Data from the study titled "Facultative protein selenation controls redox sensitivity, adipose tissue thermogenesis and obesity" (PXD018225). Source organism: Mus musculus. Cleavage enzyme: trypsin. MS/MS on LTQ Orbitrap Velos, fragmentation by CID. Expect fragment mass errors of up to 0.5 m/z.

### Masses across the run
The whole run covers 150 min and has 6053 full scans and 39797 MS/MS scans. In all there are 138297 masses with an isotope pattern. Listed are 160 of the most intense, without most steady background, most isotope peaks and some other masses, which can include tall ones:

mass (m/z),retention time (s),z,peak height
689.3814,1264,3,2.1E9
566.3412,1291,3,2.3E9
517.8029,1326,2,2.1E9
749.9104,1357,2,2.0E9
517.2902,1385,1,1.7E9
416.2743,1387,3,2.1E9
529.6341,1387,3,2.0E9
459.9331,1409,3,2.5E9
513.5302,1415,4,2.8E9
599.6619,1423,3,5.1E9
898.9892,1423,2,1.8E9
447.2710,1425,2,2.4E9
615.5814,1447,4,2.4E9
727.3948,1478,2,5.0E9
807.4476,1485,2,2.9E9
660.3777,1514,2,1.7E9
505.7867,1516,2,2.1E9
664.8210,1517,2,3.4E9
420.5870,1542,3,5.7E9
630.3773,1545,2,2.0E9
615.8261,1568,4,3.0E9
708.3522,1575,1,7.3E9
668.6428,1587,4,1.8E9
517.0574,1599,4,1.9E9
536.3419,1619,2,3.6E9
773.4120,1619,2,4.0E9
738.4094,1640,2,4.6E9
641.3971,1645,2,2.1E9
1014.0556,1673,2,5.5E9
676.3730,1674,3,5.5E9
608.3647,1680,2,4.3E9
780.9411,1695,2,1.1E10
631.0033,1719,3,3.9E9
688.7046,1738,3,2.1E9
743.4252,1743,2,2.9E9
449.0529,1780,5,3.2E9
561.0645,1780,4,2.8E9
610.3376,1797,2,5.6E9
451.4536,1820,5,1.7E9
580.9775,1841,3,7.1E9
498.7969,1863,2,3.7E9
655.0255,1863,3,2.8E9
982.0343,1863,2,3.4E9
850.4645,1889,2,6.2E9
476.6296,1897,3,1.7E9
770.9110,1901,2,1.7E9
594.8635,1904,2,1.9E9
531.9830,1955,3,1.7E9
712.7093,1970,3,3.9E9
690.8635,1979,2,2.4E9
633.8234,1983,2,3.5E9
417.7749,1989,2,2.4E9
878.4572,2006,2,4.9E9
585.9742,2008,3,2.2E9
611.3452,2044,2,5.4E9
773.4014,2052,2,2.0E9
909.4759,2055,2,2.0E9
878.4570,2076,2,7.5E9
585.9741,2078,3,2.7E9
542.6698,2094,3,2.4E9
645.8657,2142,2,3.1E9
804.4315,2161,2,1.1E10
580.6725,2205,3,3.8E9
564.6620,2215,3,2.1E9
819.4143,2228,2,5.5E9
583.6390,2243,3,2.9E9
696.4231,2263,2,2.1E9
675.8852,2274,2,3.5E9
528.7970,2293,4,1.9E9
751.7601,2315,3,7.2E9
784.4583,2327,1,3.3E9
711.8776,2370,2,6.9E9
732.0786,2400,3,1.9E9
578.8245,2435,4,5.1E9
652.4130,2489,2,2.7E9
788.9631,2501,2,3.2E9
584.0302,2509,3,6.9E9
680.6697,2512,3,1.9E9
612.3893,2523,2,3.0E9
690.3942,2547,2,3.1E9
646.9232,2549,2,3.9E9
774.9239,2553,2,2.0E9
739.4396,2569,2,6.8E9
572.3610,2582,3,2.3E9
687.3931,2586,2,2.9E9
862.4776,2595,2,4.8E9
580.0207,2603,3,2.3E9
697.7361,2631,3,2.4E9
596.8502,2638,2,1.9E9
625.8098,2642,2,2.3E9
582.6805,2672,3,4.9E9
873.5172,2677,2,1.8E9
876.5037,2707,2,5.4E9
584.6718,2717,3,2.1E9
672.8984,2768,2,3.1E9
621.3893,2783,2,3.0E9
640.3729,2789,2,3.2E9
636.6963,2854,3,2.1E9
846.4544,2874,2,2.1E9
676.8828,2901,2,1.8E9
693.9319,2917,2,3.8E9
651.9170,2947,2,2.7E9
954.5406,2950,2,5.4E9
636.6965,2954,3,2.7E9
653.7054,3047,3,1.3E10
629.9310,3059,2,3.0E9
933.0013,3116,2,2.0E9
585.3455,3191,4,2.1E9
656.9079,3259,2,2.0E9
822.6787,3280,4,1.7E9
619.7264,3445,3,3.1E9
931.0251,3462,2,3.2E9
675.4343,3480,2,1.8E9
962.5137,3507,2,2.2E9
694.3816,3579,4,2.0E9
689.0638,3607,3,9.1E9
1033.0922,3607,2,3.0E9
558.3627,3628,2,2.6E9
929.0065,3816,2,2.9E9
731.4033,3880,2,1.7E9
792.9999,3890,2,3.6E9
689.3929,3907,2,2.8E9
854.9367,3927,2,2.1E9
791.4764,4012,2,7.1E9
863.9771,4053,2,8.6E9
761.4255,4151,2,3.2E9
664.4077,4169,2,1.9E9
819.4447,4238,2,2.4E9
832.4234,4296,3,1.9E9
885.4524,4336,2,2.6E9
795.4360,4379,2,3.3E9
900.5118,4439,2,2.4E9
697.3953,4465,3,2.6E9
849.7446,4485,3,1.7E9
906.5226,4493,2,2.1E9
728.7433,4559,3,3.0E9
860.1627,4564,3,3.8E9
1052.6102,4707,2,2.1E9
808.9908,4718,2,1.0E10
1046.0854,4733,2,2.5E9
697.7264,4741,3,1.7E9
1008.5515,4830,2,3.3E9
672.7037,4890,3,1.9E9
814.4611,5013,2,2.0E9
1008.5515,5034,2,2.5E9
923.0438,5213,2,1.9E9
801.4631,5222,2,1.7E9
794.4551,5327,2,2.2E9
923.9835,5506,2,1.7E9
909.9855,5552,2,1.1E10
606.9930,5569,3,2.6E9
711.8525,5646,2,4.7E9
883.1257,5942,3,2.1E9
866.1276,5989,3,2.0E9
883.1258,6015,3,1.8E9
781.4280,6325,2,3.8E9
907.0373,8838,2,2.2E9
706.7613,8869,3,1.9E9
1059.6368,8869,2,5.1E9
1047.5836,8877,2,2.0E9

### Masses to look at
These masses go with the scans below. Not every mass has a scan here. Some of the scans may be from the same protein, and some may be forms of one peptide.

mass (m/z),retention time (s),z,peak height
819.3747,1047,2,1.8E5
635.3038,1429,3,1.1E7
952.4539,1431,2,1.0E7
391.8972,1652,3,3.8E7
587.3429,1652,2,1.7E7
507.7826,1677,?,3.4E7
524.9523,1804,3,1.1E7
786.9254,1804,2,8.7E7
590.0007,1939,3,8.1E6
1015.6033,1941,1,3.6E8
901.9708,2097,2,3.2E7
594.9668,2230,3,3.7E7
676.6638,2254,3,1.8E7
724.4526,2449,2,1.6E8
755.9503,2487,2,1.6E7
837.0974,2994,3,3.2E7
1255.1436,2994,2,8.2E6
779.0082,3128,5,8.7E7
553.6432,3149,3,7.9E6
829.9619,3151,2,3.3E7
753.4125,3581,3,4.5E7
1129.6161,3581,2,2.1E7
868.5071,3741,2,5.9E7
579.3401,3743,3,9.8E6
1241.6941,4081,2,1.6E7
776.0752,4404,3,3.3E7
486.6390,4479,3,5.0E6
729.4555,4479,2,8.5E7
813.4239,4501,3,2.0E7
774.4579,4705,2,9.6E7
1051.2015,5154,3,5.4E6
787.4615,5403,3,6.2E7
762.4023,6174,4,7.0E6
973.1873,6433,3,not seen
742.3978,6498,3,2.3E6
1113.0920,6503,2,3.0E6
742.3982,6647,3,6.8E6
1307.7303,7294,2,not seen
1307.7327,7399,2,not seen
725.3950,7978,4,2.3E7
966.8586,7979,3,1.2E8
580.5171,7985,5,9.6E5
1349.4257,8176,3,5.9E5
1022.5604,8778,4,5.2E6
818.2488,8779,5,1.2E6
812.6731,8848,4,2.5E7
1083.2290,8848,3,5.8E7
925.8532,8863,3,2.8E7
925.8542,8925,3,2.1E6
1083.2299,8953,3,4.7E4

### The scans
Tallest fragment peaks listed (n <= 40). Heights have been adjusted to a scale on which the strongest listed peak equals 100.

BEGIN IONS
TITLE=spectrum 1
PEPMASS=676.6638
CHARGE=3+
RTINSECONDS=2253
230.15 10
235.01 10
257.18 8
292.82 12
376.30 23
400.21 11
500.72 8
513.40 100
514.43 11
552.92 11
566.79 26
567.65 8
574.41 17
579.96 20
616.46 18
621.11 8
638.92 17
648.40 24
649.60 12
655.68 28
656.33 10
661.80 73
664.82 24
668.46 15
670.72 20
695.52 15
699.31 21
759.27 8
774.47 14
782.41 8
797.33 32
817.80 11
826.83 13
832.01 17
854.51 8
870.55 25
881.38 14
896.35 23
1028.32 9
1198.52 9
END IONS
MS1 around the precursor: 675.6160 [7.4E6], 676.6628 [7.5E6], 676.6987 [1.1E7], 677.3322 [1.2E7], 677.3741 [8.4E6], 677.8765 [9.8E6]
Peptide: C(+125.05)HDGTLEFTSIDAHK(+229.16)
Certainty: 99%
Also possible: none close
From: Serine/threonine-protein kinase VRK1 (Vrk1, Q80X41)
Peak identities:
376.30: y1
513.40: y2
257.18: y2^2
292.82: y3^2
699.31: y4
500.72: y7^2
574.41: y8^2
638.92: y9^2
695.52: y10^2
774.47: y12^2
832.01: y13^2
881.38: b7
1028.32: b8
826.83: b14^2
621.11: b5-H2O
1198.52: b10-H2O
656.33: b11-H2O^2
670.72: parent-H2O^3
514.43: y2 13C

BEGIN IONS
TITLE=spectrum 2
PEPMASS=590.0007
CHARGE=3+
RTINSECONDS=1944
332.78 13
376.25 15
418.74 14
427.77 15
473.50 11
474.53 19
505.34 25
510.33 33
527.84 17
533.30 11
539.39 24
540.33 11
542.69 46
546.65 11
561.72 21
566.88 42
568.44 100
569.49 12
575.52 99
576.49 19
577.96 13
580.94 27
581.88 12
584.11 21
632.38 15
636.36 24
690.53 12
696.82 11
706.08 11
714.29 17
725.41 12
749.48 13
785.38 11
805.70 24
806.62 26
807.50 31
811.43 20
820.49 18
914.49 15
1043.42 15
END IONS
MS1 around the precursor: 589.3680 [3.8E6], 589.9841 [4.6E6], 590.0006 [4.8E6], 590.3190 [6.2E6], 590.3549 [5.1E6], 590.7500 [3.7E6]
Peptide: (+229.16)-YRDNVAALMEK(+229.16)
Certainty: 99%
Also possible: none close
From: Serine/threonine-protein kinase VRK1 (Vrk1, Q80X41)
Peak identities:
376.25: y1
505.34: y2
636.36: y3
749.48: y4
820.49: y5
332.78: b3^2
510.33: b7^2
566.88: b8^2
632.38: b9^2
696.82: b10^2
584.11: parent-H2O^3

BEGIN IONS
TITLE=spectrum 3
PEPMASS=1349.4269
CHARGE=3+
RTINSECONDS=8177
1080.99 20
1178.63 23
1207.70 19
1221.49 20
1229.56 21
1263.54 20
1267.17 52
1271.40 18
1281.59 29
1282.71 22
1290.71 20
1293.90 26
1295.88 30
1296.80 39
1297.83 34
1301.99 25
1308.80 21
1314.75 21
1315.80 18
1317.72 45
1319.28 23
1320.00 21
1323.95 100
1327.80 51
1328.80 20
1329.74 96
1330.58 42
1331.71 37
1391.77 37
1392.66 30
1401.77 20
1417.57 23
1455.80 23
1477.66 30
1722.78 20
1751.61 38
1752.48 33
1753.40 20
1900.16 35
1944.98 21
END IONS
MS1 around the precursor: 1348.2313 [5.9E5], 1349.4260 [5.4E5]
Peptide: no confident match

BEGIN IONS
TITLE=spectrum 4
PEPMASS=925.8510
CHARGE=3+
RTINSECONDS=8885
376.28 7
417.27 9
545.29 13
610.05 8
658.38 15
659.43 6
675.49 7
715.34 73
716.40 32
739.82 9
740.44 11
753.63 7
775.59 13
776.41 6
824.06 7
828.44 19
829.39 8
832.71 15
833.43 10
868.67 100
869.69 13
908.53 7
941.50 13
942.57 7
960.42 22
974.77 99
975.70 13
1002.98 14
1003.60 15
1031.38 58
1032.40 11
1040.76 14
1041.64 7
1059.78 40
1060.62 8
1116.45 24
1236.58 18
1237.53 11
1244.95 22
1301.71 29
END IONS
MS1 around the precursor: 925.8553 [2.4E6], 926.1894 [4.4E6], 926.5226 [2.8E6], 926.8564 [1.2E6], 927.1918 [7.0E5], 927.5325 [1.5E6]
Peptide: (+229.16)-FLGGTTDTTILEADAVLLGLQEIR
Certainty: 90%
Also possible: none close
From: Small ribosomal subunit protein bS1m (Mrps28, Q9CY16)
Peak identities:
417.27: y3
545.29: y4
658.38: y5
715.34: y6
828.44: y7
941.50: y8
1040.76: y9
1236.58: b10
675.49: b11^2
739.82: b12^2
775.59: b13^2
832.71: b14^2
868.67: b15^2
974.77: b17^2
1031.38: b18^2
1059.78: b19^2
1116.45: b20^2
1244.95: b22^2
1301.71: b23^2
824.06: b14-H2O^2
659.43: y5 13C
716.40: y6 13C
829.39: y7 13C
942.57: y8 13C
1041.64: y9 13C
1237.53: b10 13C

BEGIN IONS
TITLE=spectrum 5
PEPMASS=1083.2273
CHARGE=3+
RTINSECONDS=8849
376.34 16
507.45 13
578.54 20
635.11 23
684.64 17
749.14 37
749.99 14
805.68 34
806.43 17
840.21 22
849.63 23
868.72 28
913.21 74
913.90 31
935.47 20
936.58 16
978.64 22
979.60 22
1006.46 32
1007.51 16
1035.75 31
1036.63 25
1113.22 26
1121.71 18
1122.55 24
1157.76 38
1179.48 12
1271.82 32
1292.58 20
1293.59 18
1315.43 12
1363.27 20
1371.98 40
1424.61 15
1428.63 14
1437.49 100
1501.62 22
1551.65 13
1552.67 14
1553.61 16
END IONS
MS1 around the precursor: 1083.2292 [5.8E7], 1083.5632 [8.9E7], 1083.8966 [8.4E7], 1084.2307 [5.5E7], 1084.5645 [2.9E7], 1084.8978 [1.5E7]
Peptide: (+229.16)-FEALAAHDALVELSGAMNTAAC(+125.05)SLMK(+229.16)
Certainty: 99%
Also possible: none close
From: Fumarate hydratase, mitochondrial (Fh, P97807)
Peak identities:
376.34: y1
507.45: y2
935.47: y5
1006.46: y6
1292.58: y9
1551.65: y12
1371.98: y24^2
578.54: b9^2
635.11: b10^2
684.64: b11^2
749.14: b12^2
805.68: b13^2
913.21: b16^2
978.64: b17^2
1035.75: b18^2
1121.71: b20^2
1007.51: y6 13C
1293.59: y9 13C
1552.67: y12 13C

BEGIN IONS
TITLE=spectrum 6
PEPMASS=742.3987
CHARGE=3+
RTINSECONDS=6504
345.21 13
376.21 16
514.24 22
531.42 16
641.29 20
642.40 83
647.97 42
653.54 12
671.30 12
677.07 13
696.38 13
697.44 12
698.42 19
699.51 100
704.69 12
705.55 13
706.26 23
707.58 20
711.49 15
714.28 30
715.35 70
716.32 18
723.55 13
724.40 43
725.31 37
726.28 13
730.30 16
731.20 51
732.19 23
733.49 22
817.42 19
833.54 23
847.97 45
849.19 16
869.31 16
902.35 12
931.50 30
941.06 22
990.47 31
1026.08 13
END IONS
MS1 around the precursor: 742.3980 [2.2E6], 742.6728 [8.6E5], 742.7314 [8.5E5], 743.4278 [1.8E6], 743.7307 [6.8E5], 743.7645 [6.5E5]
Peptide: (+229.16)-FNGTIASFNINTNAWVAR
Certainty: 90%
Also possible: none close
From: Lysophospholipid acyltransferase 5 (Lpcat3, Q91V01)
Peak identities:
345.21: y3
531.42: y4
817.42: y7
931.50: y8
653.54: y11^2
833.54: b6
647.97: b10^2
847.97: b14^2
941.06: b15^2
990.47: b16^2
1026.08: b17^2
698.42: y6-H2O
723.55: y13-H2O^2

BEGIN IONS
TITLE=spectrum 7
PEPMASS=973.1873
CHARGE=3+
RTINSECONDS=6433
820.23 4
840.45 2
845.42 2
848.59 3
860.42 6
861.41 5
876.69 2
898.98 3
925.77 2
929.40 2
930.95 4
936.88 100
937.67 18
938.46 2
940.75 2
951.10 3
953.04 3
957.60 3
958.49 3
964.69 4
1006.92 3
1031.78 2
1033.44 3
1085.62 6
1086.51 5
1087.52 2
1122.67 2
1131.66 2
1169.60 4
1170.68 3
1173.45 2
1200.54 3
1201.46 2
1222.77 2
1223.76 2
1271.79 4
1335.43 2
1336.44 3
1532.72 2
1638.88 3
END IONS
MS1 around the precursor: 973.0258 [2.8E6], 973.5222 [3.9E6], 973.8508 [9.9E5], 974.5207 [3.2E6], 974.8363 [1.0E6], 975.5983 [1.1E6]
Peptide: no confident match

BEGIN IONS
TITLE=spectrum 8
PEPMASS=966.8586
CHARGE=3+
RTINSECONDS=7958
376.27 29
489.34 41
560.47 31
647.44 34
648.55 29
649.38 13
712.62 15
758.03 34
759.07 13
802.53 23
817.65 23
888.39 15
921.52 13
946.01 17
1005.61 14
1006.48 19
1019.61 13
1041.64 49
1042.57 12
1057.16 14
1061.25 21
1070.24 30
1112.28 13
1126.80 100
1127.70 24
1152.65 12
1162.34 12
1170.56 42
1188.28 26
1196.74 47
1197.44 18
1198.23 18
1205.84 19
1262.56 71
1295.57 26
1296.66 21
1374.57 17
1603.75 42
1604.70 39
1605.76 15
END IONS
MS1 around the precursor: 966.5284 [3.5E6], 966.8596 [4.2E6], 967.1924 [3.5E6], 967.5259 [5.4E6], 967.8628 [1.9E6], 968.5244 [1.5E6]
Peptide: (+229.16)-IGIVGGC(+125.05)QEYTGAPYFAGISALK(+229.16)
Certainty: 90%
Also possible: none close
From: ATP-dependent (S)-NAD(P)H-hydrate dehydratase (Naxd, Q9CZ42)
Peak identities:
376.27: y1
489.34: y2
560.47: y3
647.44: y4
817.65: y6
888.39: y7
1295.57: y10
712.62: y12^2
1374.57: b10
1603.75: b13
802.53: b13^2
1006.48: b16^2
1041.64: b17^2
1070.24: b18^2
1126.80: b19^2
1170.56: b20^2
1205.84: b21^2
1262.56: b22^2
758.03: b12-H2O^2
1061.25: b18-H2O^2
1196.74: b21-H2O^2
1296.66: y10 13C
1604.70: b13 13C

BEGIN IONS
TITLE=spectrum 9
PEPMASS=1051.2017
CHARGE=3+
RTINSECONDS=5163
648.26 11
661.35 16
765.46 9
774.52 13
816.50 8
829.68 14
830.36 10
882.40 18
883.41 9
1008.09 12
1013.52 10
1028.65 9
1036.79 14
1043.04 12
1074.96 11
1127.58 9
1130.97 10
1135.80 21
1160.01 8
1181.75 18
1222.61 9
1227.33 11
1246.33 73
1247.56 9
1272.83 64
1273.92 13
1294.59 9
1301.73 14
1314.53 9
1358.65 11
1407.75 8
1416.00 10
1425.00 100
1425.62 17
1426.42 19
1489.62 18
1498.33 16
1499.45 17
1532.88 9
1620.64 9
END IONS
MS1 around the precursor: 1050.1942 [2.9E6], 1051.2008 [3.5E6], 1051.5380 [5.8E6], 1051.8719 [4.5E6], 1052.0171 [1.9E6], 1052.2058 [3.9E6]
Peptide: (+229.16)-TYSWDNAQVILVGNK(+229.16)C(+125.05)DLEDER
Certainty: 90%
Also possible: none close
From: Ras-related protein Rab-3D (Rab3d, P35276)
Peak identities:
661.35: y5
1532.88: y10
816.50: y11^2
1043.04: y15^2
1135.80: y17^2
882.40: b5
1294.59: b9
1407.75: b10
1074.96: b15^2
1246.33: b17^2
1425.00: b20^2
1489.62: b21^2
883.41: b5 13C

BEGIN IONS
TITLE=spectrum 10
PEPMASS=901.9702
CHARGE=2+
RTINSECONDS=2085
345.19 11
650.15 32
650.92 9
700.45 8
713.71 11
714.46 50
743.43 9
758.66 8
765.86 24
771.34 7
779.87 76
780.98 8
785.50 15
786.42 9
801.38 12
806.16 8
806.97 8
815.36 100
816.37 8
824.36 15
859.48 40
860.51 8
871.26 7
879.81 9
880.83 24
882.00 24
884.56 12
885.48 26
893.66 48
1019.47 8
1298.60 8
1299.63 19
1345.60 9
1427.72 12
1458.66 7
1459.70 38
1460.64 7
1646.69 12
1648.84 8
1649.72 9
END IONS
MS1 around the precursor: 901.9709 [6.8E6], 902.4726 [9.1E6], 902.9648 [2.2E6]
Peptide: unknown

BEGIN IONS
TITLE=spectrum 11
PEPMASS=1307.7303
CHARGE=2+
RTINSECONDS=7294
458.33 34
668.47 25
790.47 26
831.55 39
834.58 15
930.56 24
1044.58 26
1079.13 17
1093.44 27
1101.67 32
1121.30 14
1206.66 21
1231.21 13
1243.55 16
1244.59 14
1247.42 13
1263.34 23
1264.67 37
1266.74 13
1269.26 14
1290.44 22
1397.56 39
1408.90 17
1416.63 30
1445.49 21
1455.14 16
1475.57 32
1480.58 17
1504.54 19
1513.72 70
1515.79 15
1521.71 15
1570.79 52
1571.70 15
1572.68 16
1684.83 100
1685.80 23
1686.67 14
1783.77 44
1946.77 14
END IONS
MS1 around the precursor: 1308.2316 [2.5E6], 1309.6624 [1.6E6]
Peptide: (+229.16)-EVPLYVNGPPIISSEAVQFAVR
Certainty: 90%
Also possible: none close
From: Kin of IRRE-like protein 1 (Kirrel1, Q80W68)
Peak identities:
790.47: y7
1093.44: y10
1206.66: y11
1416.63: y13
1513.72: y14
1570.79: y15
1684.83: y16
1783.77: y17
1946.77: y18
1079.13: y20^2
458.33: b2
668.47: b4
831.55: b5
930.56: b6
1044.58: b7
1101.67: b8
1408.90: b11
1521.71: b12
1571.70: y15 13C
1685.80: y16 13C

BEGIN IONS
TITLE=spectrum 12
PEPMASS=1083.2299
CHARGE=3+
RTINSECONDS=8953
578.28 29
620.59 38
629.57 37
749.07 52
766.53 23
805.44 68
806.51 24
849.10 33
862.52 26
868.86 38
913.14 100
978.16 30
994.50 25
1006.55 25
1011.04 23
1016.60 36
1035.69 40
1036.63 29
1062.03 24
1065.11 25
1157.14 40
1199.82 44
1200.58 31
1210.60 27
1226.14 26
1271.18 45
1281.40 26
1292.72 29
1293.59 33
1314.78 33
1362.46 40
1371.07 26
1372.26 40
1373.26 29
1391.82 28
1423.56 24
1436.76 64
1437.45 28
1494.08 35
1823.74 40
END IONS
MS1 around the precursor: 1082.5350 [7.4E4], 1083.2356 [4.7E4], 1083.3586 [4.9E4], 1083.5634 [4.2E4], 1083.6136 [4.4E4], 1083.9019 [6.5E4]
The same precursor as scan 5, but 2 min later. The peaks in common include that scan's b9^2, b12^2, b13^2, b16^2, b18^2, y6 and y9.
Peptide: (+229.16)-FEALAAHDALVELSGAMNTAAC(+125.05)SLMK(+229.16)
Certainty: 99%
Also possible: none close
From: Fumarate hydratase, mitochondrial (Fh, P97807)
Peak identities:
620.59: y3
1006.55: y6
1292.72: y9
1423.56: y10
578.28: b9^2
749.07: b12^2
805.44: b13^2
849.10: b14^2
913.14: b16^2
1035.69: b18^2
1157.14: b21^2
1271.18: b22^2
1314.78: b23^2
1371.07: b24^2

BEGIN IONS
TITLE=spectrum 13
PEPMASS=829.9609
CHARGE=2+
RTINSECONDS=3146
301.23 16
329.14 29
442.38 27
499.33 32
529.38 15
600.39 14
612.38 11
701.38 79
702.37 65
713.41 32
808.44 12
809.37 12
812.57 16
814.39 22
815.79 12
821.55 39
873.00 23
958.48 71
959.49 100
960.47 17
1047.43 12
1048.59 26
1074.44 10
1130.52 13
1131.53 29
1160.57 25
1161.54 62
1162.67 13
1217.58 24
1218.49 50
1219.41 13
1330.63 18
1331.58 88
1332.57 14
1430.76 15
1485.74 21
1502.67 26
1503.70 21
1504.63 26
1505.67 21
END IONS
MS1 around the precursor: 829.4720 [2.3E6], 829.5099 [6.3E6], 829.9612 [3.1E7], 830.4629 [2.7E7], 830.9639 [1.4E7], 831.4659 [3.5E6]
Peptide: (+229.16)-VLSGDMSQLPAGVR
Certainty: 90%
Also possible: none close
From: Phosphoenolpyruvate carboxykinase [GTP], mitochondrial (Pck2, Q8BH04)
Peak identities:
499.33: y5
612.38: y6
958.48: y9
1130.52: y11
1217.58: y12
1330.63: y13
329.14: b1
442.38: b2
529.38: b3
701.38: b5
1047.43: b8
1160.57: b9
600.39: y12-H2O^2
814.39: b6-H2O
301.23: a1

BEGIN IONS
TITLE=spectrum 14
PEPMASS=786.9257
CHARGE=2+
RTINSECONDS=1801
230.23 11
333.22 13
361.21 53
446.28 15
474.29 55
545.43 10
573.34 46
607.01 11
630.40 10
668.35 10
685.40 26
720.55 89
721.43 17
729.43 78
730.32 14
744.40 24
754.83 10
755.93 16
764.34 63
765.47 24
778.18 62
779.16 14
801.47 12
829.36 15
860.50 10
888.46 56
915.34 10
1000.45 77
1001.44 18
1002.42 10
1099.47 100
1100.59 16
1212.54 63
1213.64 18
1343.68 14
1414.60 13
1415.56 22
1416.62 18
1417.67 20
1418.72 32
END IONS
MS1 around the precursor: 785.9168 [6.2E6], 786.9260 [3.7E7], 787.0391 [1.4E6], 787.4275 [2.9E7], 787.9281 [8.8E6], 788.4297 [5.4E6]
Peptide: (+229.16)-MIVGNGSPNLARD
Certainty: 99%
Also possible: none close
From: Glycerol-3-phosphate acyltransferase 3 (Gpat3, Q8C0N2)
Peak identities:
685.40: y6
829.36: y8
1000.45: y10
1099.47: y11
1212.54: y12
607.01: y12^2
573.34: b3
630.40: b4
744.40: b5
801.47: b6
888.46: b7
720.55: b12^2
668.35: y6-NH3
333.22: a1
446.28: a2
545.43: a3
860.50: a7
361.21: y3 or b1
474.29: y4 or b2
778.18: parent-H2O^2
1001.44: y10 13C
1100.59: y11 13C
1213.64: y12 13C

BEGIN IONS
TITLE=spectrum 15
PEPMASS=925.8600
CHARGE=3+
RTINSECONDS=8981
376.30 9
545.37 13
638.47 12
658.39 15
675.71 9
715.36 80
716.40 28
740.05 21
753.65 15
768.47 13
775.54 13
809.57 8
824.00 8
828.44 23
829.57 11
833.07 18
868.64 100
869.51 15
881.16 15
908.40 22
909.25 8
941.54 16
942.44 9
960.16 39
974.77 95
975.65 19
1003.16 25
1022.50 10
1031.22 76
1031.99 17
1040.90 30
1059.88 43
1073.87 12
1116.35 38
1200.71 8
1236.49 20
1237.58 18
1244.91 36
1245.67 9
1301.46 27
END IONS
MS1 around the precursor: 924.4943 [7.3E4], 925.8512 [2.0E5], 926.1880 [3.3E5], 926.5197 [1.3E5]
The same precursor as scan 4, but 2 min later. Shared peaks include scan 4's b20^2, b22^2, b23^2, y4, y5, y6, y7 and y8.
Peptide: (+229.16)-FLGGTTDTTILEADAVLLGLQEIR
Certainty: 90%
Also possible: none close
From: Small ribosomal subunit protein bS1m (Mrps28, Q9CY16)
Peak identities:
545.37: y4
658.39: y5
715.36: y6
828.44: y7
941.54: y8
1022.50: b8
1236.49: b10
740.05: b12^2
775.54: b13^2
833.07: b14^2
868.64: b15^2
974.77: b17^2
1031.22: b18^2
1059.88: b19^2
1116.35: b20^2
1244.91: b22^2
1301.46: b23^2
824.00: b14-H2O^2
716.40: y6 13C
829.57: y7 13C
942.44: y8 13C
1237.58: b10 13C

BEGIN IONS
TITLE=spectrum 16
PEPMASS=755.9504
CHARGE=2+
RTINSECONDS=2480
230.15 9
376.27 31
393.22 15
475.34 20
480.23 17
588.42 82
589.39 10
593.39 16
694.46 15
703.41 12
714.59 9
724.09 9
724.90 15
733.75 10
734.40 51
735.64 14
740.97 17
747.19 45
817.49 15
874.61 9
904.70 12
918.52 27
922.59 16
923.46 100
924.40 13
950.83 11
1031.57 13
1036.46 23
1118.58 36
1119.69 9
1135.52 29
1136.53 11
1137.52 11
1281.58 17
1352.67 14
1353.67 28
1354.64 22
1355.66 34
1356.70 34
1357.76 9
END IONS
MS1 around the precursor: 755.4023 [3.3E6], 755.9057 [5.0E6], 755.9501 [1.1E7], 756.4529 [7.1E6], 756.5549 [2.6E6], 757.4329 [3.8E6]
Peptide: (+229.16)-YSLTNDIVK(+229.16)
Certainty: 99%
Also possible: none close
From: Atrial natriuretic peptide receptor 1 (Npr1, P18293)
Peak identities:
376.27: y1
475.34: y2
588.42: y3
703.41: y4
817.49: y5
918.52: y6
1031.57: y7
1118.58: y8
393.22: b1
480.23: b2
593.39: b3
694.46: b4
923.46: b6
1036.46: b7
1135.52: b8
747.19: parent-H2O^2
589.39: y3 13C
924.40: b6 13C
1119.69: y8 13C
1136.53: b8 13C

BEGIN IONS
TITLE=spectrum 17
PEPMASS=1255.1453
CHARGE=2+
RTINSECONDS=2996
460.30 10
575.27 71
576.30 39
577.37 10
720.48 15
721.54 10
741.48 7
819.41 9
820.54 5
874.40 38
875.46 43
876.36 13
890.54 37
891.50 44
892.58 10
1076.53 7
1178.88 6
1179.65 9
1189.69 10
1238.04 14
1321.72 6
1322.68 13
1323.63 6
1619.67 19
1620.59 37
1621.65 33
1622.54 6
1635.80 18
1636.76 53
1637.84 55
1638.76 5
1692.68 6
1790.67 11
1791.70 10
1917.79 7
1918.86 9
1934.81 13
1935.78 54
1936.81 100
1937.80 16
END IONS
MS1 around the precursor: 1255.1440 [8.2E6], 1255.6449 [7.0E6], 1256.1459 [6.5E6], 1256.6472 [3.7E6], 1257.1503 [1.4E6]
Peptide: (+229.16)-TEDPSDSGGLGSTADAVGSSLK(+229.16)
Certainty: 90%
Also possible: none close
From: Golgin subfamily A member 3 (Golga3, P55937)
Peak identities:
720.48: y5
819.41: y6
890.54: y7
1076.53: y9
1321.72: y12
1635.80: y16
1934.81: y19
460.30: b2
575.27: b3
874.40: b6
1619.67: b15
1917.79: y19-NH3
741.48: b5-H2O
820.54: y6 13C
1918.86: y19-NH3 13C

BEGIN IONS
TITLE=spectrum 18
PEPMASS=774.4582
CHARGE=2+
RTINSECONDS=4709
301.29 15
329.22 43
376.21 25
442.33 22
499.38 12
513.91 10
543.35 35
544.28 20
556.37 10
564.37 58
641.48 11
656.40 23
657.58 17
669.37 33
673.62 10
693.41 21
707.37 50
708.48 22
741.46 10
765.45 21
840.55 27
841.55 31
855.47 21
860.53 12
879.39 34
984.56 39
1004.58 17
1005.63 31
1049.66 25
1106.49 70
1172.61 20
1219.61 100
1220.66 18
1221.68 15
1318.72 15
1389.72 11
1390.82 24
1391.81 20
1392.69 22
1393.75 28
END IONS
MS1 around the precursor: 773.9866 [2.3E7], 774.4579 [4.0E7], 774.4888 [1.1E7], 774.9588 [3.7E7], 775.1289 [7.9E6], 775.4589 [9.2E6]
Peptide: (+229.16)-VLGGLWEGMK(+229.16)
Certainty: 99%
Also possible: none close
From: Lysosomal cobalamin transporter ABCD4 (Abcd4, O89016)
Peak identities:
376.21: y1
564.37: y3
693.41: y4
879.39: y5
1049.66: y7
1106.49: y8
1219.61: y9
329.22: b1
442.33: b2
499.38: b3
556.37: b4
669.37: b5
855.47: b6
984.56: b7
1172.61: b9
301.29: a1
641.48: a5
765.45: parent-H2O^2
1220.66: y9 13C

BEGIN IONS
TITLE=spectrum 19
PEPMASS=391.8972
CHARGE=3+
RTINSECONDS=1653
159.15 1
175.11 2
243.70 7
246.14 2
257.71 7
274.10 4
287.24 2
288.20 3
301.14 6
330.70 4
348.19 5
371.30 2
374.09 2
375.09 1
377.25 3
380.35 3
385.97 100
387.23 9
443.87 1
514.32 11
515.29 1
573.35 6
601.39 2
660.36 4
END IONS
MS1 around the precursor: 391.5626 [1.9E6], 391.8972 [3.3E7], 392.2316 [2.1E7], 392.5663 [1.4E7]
Peptide: (+229.16)-FHSWVLR
Certainty: 98%
Also possible: none close
From: Lysosomal cobalamin transporter ABCD4 (Abcd4, O89016)
Peak identities:
175.11: y1
288.20: y2
387.23: y3
287.24: y4^2
660.36: y5
330.70: y5^2
377.25: b1
514.32: b2
257.71: b2^2
301.14: b3^2
385.97: parent-H2O^3
515.29: b2 13C

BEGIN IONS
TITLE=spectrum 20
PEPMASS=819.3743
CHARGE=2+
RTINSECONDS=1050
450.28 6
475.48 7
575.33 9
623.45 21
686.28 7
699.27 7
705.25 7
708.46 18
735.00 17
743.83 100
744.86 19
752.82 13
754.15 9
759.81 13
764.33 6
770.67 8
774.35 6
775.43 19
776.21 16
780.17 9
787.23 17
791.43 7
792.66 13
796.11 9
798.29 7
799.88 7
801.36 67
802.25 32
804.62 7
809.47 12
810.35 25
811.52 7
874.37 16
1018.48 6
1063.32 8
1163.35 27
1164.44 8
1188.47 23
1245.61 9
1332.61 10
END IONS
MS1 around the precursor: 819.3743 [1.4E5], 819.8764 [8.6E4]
Against scan 17, the neutral mass is about 871.54 Da lighter. Shared peaks include scan 17's b3 and b6. Shifted by that mass: scan 17's y12 to 450.28 (y5 here), y16 to 764.33 (y9 here), y19 to 1063.32 (y12 here).
Peptide: (+229.16)-TEDPSDSGGLGSTAD
Certainty: 99%
Also possible: none close
From: Golgin subfamily A member 3 (Golga3, P55937)
Peak identities:
450.28: y5
764.33: y9
1063.32: y12
575.33: b3
874.37: b6
1018.48: b8
1188.47: b10
1245.61: b11
1332.61: b12
810.35: parent-H2O^2

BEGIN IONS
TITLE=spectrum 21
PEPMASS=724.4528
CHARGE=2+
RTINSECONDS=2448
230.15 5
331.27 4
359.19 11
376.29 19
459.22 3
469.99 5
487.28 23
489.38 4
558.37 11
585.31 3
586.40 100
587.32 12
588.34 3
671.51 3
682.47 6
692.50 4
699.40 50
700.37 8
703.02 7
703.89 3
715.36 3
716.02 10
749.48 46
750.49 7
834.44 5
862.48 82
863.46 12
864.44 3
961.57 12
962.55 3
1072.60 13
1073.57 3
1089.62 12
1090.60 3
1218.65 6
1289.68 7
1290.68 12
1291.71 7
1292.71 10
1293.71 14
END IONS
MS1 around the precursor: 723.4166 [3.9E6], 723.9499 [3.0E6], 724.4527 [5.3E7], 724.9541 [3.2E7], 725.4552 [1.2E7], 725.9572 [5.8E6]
Peptide: (+229.16)-EQVIYPLK(+229.16)
Certainty: 99%
Also possible: none close
From: Lysosomal cobalamin transporter ABCD4 (Abcd4, O89016)
Peak identities:
376.29: y1
489.38: y2
586.40: y3
749.48: y4
961.57: y6
1089.62: y7
359.19: b1
487.28: b2
699.40: b4
1072.60: b7
682.47: b4-NH3
331.27: a1
459.22: a2
558.37: a3
671.51: a4
834.44: a5
862.48: y5 or b5
715.36: parent-H2O^2
587.32: y3 13C
700.37: b4 13C
750.49: y4 13C
962.55: y6 13C
1073.57: b7 13C
1090.60: y7 13C

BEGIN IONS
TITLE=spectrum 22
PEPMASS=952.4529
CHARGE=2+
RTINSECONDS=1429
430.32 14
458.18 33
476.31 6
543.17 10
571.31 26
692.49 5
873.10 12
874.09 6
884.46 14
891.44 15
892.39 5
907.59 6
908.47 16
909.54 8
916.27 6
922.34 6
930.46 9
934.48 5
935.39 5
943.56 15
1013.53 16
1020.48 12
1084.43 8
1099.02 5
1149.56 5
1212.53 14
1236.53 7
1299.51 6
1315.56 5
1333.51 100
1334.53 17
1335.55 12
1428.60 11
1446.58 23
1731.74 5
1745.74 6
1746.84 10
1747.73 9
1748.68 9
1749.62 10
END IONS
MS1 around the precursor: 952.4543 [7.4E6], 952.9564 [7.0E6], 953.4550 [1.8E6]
Peptide: (+229.16)-C(+125.05)LPSEEAQSEETAR
Certainty: 99%
Also possible: none close
From: WW domain-containing oxidoreductase (Wwox, Q91WL8)
Peak identities:
476.31: y4
692.49: y6
891.44: y8
1020.48: y9
1149.56: y10
1236.53: y11
1333.51: y12
1446.58: y13
458.18: b1
571.31: b2
884.46: b5
1013.53: b6
1084.43: b7
1212.53: b8
1299.51: b9
1428.60: b10
1315.56: y12-H2O
430.32: a1
543.17: a2
943.56: parent-H2O^2
892.39: y8 13C
1334.53: y12 13C

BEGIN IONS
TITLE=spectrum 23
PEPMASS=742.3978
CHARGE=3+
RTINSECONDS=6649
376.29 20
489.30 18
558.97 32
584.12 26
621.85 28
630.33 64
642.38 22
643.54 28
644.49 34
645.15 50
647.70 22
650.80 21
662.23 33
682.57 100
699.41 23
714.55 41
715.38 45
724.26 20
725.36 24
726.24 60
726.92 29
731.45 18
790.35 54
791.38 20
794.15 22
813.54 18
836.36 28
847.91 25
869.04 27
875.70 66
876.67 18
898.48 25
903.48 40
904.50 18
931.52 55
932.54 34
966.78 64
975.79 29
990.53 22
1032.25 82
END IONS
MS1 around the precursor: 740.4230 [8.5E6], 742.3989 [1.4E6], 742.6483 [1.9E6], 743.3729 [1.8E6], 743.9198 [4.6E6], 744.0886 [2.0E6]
The same precursor as scan 6, but 2 min later. The peaks in common include that scan's b14^2, b16^2 and y8.
Peptide: (+229.16)-FNGTIASFNINTNAWVAR
Certainty: 60%
Also possible: none close
From: Lysophospholipid acyltransferase 5 (Lpcat3, Q91V01), if the peptide is right
Peak identities:
931.52: y8
847.91: b14^2
990.53: b16^2
699.41: y6-NH3
932.54: y8 13C

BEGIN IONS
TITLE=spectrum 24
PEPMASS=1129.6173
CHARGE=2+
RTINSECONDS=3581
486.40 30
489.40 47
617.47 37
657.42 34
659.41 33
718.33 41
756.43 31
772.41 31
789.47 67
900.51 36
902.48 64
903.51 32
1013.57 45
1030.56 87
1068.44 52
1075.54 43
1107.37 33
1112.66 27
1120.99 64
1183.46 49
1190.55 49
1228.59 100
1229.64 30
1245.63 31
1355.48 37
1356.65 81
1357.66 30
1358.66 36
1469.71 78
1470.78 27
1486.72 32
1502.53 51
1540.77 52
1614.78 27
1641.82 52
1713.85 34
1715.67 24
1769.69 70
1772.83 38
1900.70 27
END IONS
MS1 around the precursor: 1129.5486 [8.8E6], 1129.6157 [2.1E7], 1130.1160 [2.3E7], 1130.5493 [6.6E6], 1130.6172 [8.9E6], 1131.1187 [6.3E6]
Peptide: (+229.16)-QQMTALQSQLQQVQLER
Certainty: 99%
Also possible: none close
From: Golgin subfamily A member 3 (Golga3, P55937)
Peak identities:
772.41: y6
900.51: y7
1013.57: y8
1228.59: y10
1356.65: y11
1469.71: y12
1540.77: y13
1641.82: y14
1772.83: y15
718.33: b4
789.47: b5
902.48: b6
1030.56: b7
1245.63: b9
1358.66: b10
1486.72: b11
1614.78: b12
1713.85: b13
903.51: b6 13C
1229.64: y10 13C
1357.66: y11 13C
1470.78: y12 13C

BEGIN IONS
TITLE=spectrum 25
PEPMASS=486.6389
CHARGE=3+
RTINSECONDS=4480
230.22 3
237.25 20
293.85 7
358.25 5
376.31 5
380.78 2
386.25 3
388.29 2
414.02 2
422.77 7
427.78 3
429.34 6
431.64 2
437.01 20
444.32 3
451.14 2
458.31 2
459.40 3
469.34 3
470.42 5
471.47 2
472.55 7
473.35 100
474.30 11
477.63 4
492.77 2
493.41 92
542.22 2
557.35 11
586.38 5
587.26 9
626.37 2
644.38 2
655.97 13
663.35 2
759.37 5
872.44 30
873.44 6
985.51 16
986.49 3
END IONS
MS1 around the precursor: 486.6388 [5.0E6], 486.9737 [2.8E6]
Peptide: (+229.16)-LAETLDIPK(+229.16)
Certainty: 99%
Also possible: none close
From: MAGE family member E2 (Magee2, Q52KG3)
Peak identities:
376.31: y1
473.35: y2
237.25: y2^2
586.38: y3
293.85: y3^2
458.31: y6^2
644.38: b4
872.44: b6
437.01: b6^2
985.51: b7
493.41: b7^2
358.25: y1-H2O
427.78: b6-H2O^2
386.25: a2
474.30: y2 13C
873.44: b6 13C
986.49: b7 13C

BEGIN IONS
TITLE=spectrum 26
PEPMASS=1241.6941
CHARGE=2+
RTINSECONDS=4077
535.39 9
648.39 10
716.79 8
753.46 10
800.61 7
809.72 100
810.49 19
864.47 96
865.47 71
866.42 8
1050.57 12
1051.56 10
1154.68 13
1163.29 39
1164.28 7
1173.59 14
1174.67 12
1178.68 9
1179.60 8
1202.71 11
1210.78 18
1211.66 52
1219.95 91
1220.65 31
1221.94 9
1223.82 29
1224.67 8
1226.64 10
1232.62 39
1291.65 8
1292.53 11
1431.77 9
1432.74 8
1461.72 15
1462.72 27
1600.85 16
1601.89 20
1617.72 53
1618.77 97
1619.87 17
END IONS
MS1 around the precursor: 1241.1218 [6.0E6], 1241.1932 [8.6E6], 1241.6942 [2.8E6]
Peptide: (+229.16)-ASFITDGEQLPSPRPAPLLSR as its M+1 isotope
Certainty: 85%
Also possible: none close
From: Alpha-methylacyl-CoA racemase (Amacr, O09174)
Peak identities:
753.46: y7
1431.77: y13
716.79: y13^2
1617.72: y15
809.72: y15^2
535.39: b3
648.39: b4
864.47: b6
1050.57: b8
1178.68: b9
1291.65: b10
1173.59: y11-NH3
1600.85: y15-NH3
800.61: y15-H2O^2
1051.56: b8 13C
1174.67: y11-NH3 13C
1179.60: b9 13C
1432.74: y13 13C

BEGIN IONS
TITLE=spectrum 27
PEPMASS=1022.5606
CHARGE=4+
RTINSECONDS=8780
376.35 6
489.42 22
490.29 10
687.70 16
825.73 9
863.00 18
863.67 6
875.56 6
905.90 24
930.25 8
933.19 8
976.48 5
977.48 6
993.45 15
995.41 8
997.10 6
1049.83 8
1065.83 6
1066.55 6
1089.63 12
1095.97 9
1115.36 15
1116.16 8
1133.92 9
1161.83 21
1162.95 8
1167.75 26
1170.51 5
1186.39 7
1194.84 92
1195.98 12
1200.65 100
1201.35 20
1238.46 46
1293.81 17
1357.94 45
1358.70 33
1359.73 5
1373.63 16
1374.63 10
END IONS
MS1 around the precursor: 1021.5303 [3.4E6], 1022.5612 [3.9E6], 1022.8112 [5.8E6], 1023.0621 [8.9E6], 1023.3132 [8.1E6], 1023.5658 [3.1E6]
Peptide: (+229.16)-LHLGIPEAVFVEDVDSFMK(+229.16)QPGNETADTVLK(+229.16)
Certainty: 90%
Also possible: none close
From: Prefoldin subunit 3 (Vbp1, P61759)
Peak identities:
376.35: y1
489.42: y2
875.56: y6
1373.63: y11
687.70: y11^2
930.25: y13^2
1170.51: y17^2
825.73: b13^2
1049.83: b17^2
1115.36: b18^2
1293.81: b19^2
863.00: b19^3
1357.94: b20^2
905.90: b20^3
1133.92: b27^3
1200.65: b29^3
1238.46: b30^3
490.29: y2 13C
1374.63: y11 13C

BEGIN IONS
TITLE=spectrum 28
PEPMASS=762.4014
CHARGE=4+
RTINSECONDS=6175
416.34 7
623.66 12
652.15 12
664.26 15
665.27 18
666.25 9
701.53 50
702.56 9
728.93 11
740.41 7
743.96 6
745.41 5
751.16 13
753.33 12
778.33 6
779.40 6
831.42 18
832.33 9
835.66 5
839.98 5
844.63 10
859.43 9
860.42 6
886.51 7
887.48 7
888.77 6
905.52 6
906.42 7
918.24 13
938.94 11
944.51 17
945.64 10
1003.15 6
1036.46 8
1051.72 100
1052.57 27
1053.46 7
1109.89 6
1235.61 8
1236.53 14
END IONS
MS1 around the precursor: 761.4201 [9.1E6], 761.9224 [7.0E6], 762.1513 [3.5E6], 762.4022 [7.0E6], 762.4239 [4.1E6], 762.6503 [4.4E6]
Peptide: no peptide assigned

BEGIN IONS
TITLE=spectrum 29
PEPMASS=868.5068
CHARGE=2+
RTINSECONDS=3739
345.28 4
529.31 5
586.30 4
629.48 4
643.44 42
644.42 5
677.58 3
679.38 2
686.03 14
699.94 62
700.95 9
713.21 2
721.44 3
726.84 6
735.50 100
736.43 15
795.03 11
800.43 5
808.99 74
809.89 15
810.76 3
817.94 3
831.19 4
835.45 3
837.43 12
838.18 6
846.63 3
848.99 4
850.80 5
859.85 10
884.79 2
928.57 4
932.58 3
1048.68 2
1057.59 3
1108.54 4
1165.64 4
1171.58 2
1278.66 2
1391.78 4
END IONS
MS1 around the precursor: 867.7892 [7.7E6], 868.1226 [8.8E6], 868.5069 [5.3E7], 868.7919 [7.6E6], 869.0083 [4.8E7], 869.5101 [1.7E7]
Peptide: (+229.16)-DILK(+229.16)ENNIAFT
Certainty: 99%
Also possible: none close
From: Small ribosomal subunit protein mS31 (Mrps31, Q61733)
Peak identities:
679.38: y6
1165.64: y8
1278.66: y9
1391.78: y10
345.28: b1
928.57: b4
1057.59: b5
1171.58: b6
643.44: b7^2
699.94: b8^2
735.50: b9^2
808.99: b10^2

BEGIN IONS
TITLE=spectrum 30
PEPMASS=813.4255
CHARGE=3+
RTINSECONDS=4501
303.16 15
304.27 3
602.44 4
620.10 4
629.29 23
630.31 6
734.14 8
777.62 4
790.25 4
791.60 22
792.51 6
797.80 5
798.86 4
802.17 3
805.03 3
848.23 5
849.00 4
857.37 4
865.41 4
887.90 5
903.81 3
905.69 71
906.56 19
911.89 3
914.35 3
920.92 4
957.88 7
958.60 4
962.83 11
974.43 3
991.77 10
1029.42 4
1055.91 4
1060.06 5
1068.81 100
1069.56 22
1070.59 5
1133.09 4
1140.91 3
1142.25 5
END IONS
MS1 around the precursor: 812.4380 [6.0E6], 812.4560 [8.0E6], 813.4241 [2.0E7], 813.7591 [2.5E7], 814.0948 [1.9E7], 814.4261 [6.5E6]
Peptide: (+229.16)-VYYTLNVLRDDIDNPDQR
Certainty: 90%
Also possible: none close
From: Lysosomal cobalamin transporter ABCD4 (Abcd4, O89016)
Peak identities:
303.16: y2
629.29: y5
857.37: y7
734.14: b10^2
791.60: b11^2
848.23: b12^2
905.69: b13^2
962.83: b14^2
1068.81: b16^2
1069.56: y9-H2O
630.31: y5 13C
1070.59: y9-H2O 13C

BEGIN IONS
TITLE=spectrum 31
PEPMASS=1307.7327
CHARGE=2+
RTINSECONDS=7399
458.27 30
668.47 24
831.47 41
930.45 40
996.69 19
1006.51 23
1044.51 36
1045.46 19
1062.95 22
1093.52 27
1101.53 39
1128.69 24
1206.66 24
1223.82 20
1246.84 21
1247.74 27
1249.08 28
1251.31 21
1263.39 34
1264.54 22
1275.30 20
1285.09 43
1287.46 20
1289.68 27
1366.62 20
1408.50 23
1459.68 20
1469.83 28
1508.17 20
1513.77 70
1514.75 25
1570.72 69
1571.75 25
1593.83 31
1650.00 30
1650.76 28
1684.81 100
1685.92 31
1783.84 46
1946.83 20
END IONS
The same precursor as scan 11, but 2 min later. Recurring here: scan 11's b8, y10, y11, y14, y15, y16, y17 and y18.
Peptide: (+229.16)-EVPLYVNGPPIISSEAVQFAVR
Certainty: 90%
Also possible: none close
From: Kin of IRRE-like protein 1 (Kirrel1, Q80W68)
Peak identities:
1006.51: y9
1093.52: y10
1206.66: y11
1513.77: y14
1570.72: y15
1684.81: y16
1783.84: y17
1946.83: y18
1128.69: y21^2
458.27: b2
668.47: b4
831.47: b5
930.45: b6
1044.51: b7
1101.53: b8
1045.46: b7 13C
1514.75: y14 13C
1571.75: y15 13C
1685.92: y16 13C

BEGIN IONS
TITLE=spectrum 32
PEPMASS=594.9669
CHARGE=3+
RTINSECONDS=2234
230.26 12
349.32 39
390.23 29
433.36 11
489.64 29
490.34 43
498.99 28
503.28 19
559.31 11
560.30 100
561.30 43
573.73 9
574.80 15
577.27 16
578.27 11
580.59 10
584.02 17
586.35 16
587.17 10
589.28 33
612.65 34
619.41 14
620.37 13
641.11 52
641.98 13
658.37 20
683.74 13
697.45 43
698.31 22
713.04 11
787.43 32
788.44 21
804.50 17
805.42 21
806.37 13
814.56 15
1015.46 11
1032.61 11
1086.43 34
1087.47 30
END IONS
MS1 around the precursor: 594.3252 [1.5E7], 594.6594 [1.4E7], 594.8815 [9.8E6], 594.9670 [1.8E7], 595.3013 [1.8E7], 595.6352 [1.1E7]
Peptide: (+229.16)-EWIEC(+125.05)AHGIGGTR
Certainty: 99%
Also possible: none close
From: NADH dehydrogenase [ubiquinone] iron-sulfur protein 5 (Ndufs5, Q99LY9)
Peak identities:
390.23: y4
503.28: y5
560.30: y6
349.32: y7^2
498.99: y9^2
713.04: y12^2
658.37: b3
787.43: b4
1015.46: b5
1086.43: b6
612.65: b7^2
641.11: b8^2
697.45: b9^2 or y7
589.28: parent-H2O^3
561.30: y6 13C
788.44: b4 13C

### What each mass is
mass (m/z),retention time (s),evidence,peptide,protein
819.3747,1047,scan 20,(+229.16)-TEDPSDSGGLGSTAD,Golga3
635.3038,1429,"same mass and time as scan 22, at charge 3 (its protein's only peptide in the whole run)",(+229.16)-C(+125.05)LPSEEAQSEETAR,Wwox (rests on one peptide)
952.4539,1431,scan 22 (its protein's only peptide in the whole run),(+229.16)-C(+125.05)LPSEEAQSEETAR,Wwox (rests on one peptide)
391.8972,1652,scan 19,(+229.16)-FHSWVLR,Abcd4
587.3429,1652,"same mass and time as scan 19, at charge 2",(+229.16)-FHSWVLR,Abcd4
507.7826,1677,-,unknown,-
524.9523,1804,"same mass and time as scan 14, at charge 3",(+229.16)-MIVGNGSPNLARD,Gpat3
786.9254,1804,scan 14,(+229.16)-MIVGNGSPNLARD,Gpat3
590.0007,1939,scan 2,(+229.16)-YRDNVAALMEK(+229.16),Vrk1
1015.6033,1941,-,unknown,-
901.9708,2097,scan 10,unknown,-
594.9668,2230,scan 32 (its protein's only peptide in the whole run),(+229.16)-EWIEC(+125.05)AHGIGGTR,Ndufs5 (rests on one peptide)
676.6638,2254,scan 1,C(+125.05)HDGTLEFTSIDAHK(+229.16),Vrk1
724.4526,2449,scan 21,(+229.16)-EQVIYPLK(+229.16),Abcd4
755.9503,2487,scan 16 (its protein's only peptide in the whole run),(+229.16)-YSLTNDIVK(+229.16),Npr1 (rests on one peptide)
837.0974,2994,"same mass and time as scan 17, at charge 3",(+229.16)-TEDPSDSGGLGSTADAVGSSLK(+229.16),Golga3
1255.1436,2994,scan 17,(+229.16)-TEDPSDSGGLGSTADAVGSSLK(+229.16),Golga3
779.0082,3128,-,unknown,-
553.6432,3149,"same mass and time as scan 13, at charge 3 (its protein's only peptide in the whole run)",(+229.16)-VLSGDMSQLPAGVR,Pck2 (rests on one peptide)
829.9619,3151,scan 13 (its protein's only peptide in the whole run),(+229.16)-VLSGDMSQLPAGVR,Pck2 (rests on one peptide)
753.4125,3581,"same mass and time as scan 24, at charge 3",(+229.16)-QQMTALQSQLQQVQLER,Golga3
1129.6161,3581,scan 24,(+229.16)-QQMTALQSQLQQVQLER,Golga3
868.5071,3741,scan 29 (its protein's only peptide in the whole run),(+229.16)-DILK(+229.16)ENNIAFT,Mrps31 (rests on one peptide)
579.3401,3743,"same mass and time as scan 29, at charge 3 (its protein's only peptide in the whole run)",(+229.16)-DILK(+229.16)ENNIAFT,Mrps31 (rests on one peptide)
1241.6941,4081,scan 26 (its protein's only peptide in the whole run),(+229.16)-ASFITDGEQLPSPRPAPLLSR as its M+1 isotope,Amacr (rests on one peptide)
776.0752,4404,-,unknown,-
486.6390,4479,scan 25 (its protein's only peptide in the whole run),(+229.16)-LAETLDIPK(+229.16),Magee2 (rests on one peptide)
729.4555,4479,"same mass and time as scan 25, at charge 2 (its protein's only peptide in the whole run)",(+229.16)-LAETLDIPK(+229.16),Magee2 (rests on one peptide)
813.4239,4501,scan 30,(+229.16)-VYYTLNVLRDDIDNPDQR,Abcd4
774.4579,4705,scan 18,(+229.16)-VLGGLWEGMK(+229.16),Abcd4
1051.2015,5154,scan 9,(+229.16)-TYSWDNAQVILVGNK(+229.16)C(+125.05)DLEDER,Rab3d
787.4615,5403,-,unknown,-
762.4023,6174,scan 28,unknown,-
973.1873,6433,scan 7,unknown,-
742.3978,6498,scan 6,(+229.16)-FNGTIASFNINTNAWVAR,Lpcat3
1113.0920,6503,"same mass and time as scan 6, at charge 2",(+229.16)-FNGTIASFNINTNAWVAR,Lpcat3
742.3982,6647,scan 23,(+229.16)-FNGTIASFNINTNAWVAR (uncertain),"Lpcat3, if the peptide is right"
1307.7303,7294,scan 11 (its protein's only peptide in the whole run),(+229.16)-EVPLYVNGPPIISSEAVQFAVR,Kirrel1 (rests on one peptide)
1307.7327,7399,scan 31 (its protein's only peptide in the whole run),(+229.16)-EVPLYVNGPPIISSEAVQFAVR,Kirrel1 (rests on one peptide)
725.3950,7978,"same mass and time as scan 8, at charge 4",(+229.16)-IGIVGGC(+125.05)QEYTGAPYFAGISALK(+229.16),Naxd
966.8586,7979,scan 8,(+229.16)-IGIVGGC(+125.05)QEYTGAPYFAGISALK(+229.16),Naxd
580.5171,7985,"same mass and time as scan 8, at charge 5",(+229.16)-IGIVGGC(+125.05)QEYTGAPYFAGISALK(+229.16),Naxd
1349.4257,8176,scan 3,unknown,-
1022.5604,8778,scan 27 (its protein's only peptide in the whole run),(+229.16)-LHLGIPEAVFVEDVDSFMK(+229.16)QPGNETADTVLK(+229.16),Vbp1 (rests on one peptide)
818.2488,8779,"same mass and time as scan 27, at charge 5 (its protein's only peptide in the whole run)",(+229.16)-LHLGIPEAVFVEDVDSFMK(+229.16)QPGNETADTVLK(+229.16),Vbp1 (rests on one peptide)
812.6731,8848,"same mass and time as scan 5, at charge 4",(+229.16)-FEALAAHDALVELSGAMNTAAC(+125.05)SLMK(+229.16),Fh
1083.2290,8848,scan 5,(+229.16)-FEALAAHDALVELSGAMNTAAC(+125.05)SLMK(+229.16),Fh
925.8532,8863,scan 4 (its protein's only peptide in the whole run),(+229.16)-FLGGTTDTTILEADAVLLGLQEIR,Mrps28 (rests on one peptide)
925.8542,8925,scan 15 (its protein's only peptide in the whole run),(+229.16)-FLGGTTDTTILEADAVLLGLQEIR,Mrps28 (rests on one peptide)
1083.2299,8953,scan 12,(+229.16)-FEALAAHDALVELSGAMNTAAC(+125.05)SLMK(+229.16),Fh

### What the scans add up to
- Scans 1 and 2: 2 peptides of Serine/threonine-protein kinase VRK1 (Vrk1, Q80X41). These scans cover residues 220-234 and 278-288 of its 440 residues.
- Scans 17, 20 and 24: 3 peptides of Golgin subfamily A member 3 (Golga3, P55937). These scans cover residues 251-272 and 534-550 of its 1487 residues.
- Scans 18, 19, 21 and 30: 4 peptides of Lysosomal cobalamin transporter ABCD4 (Abcd4, O89016). These scans cover residues 128-145, 433-442, 472-479 and 585-591 of its 606 residues.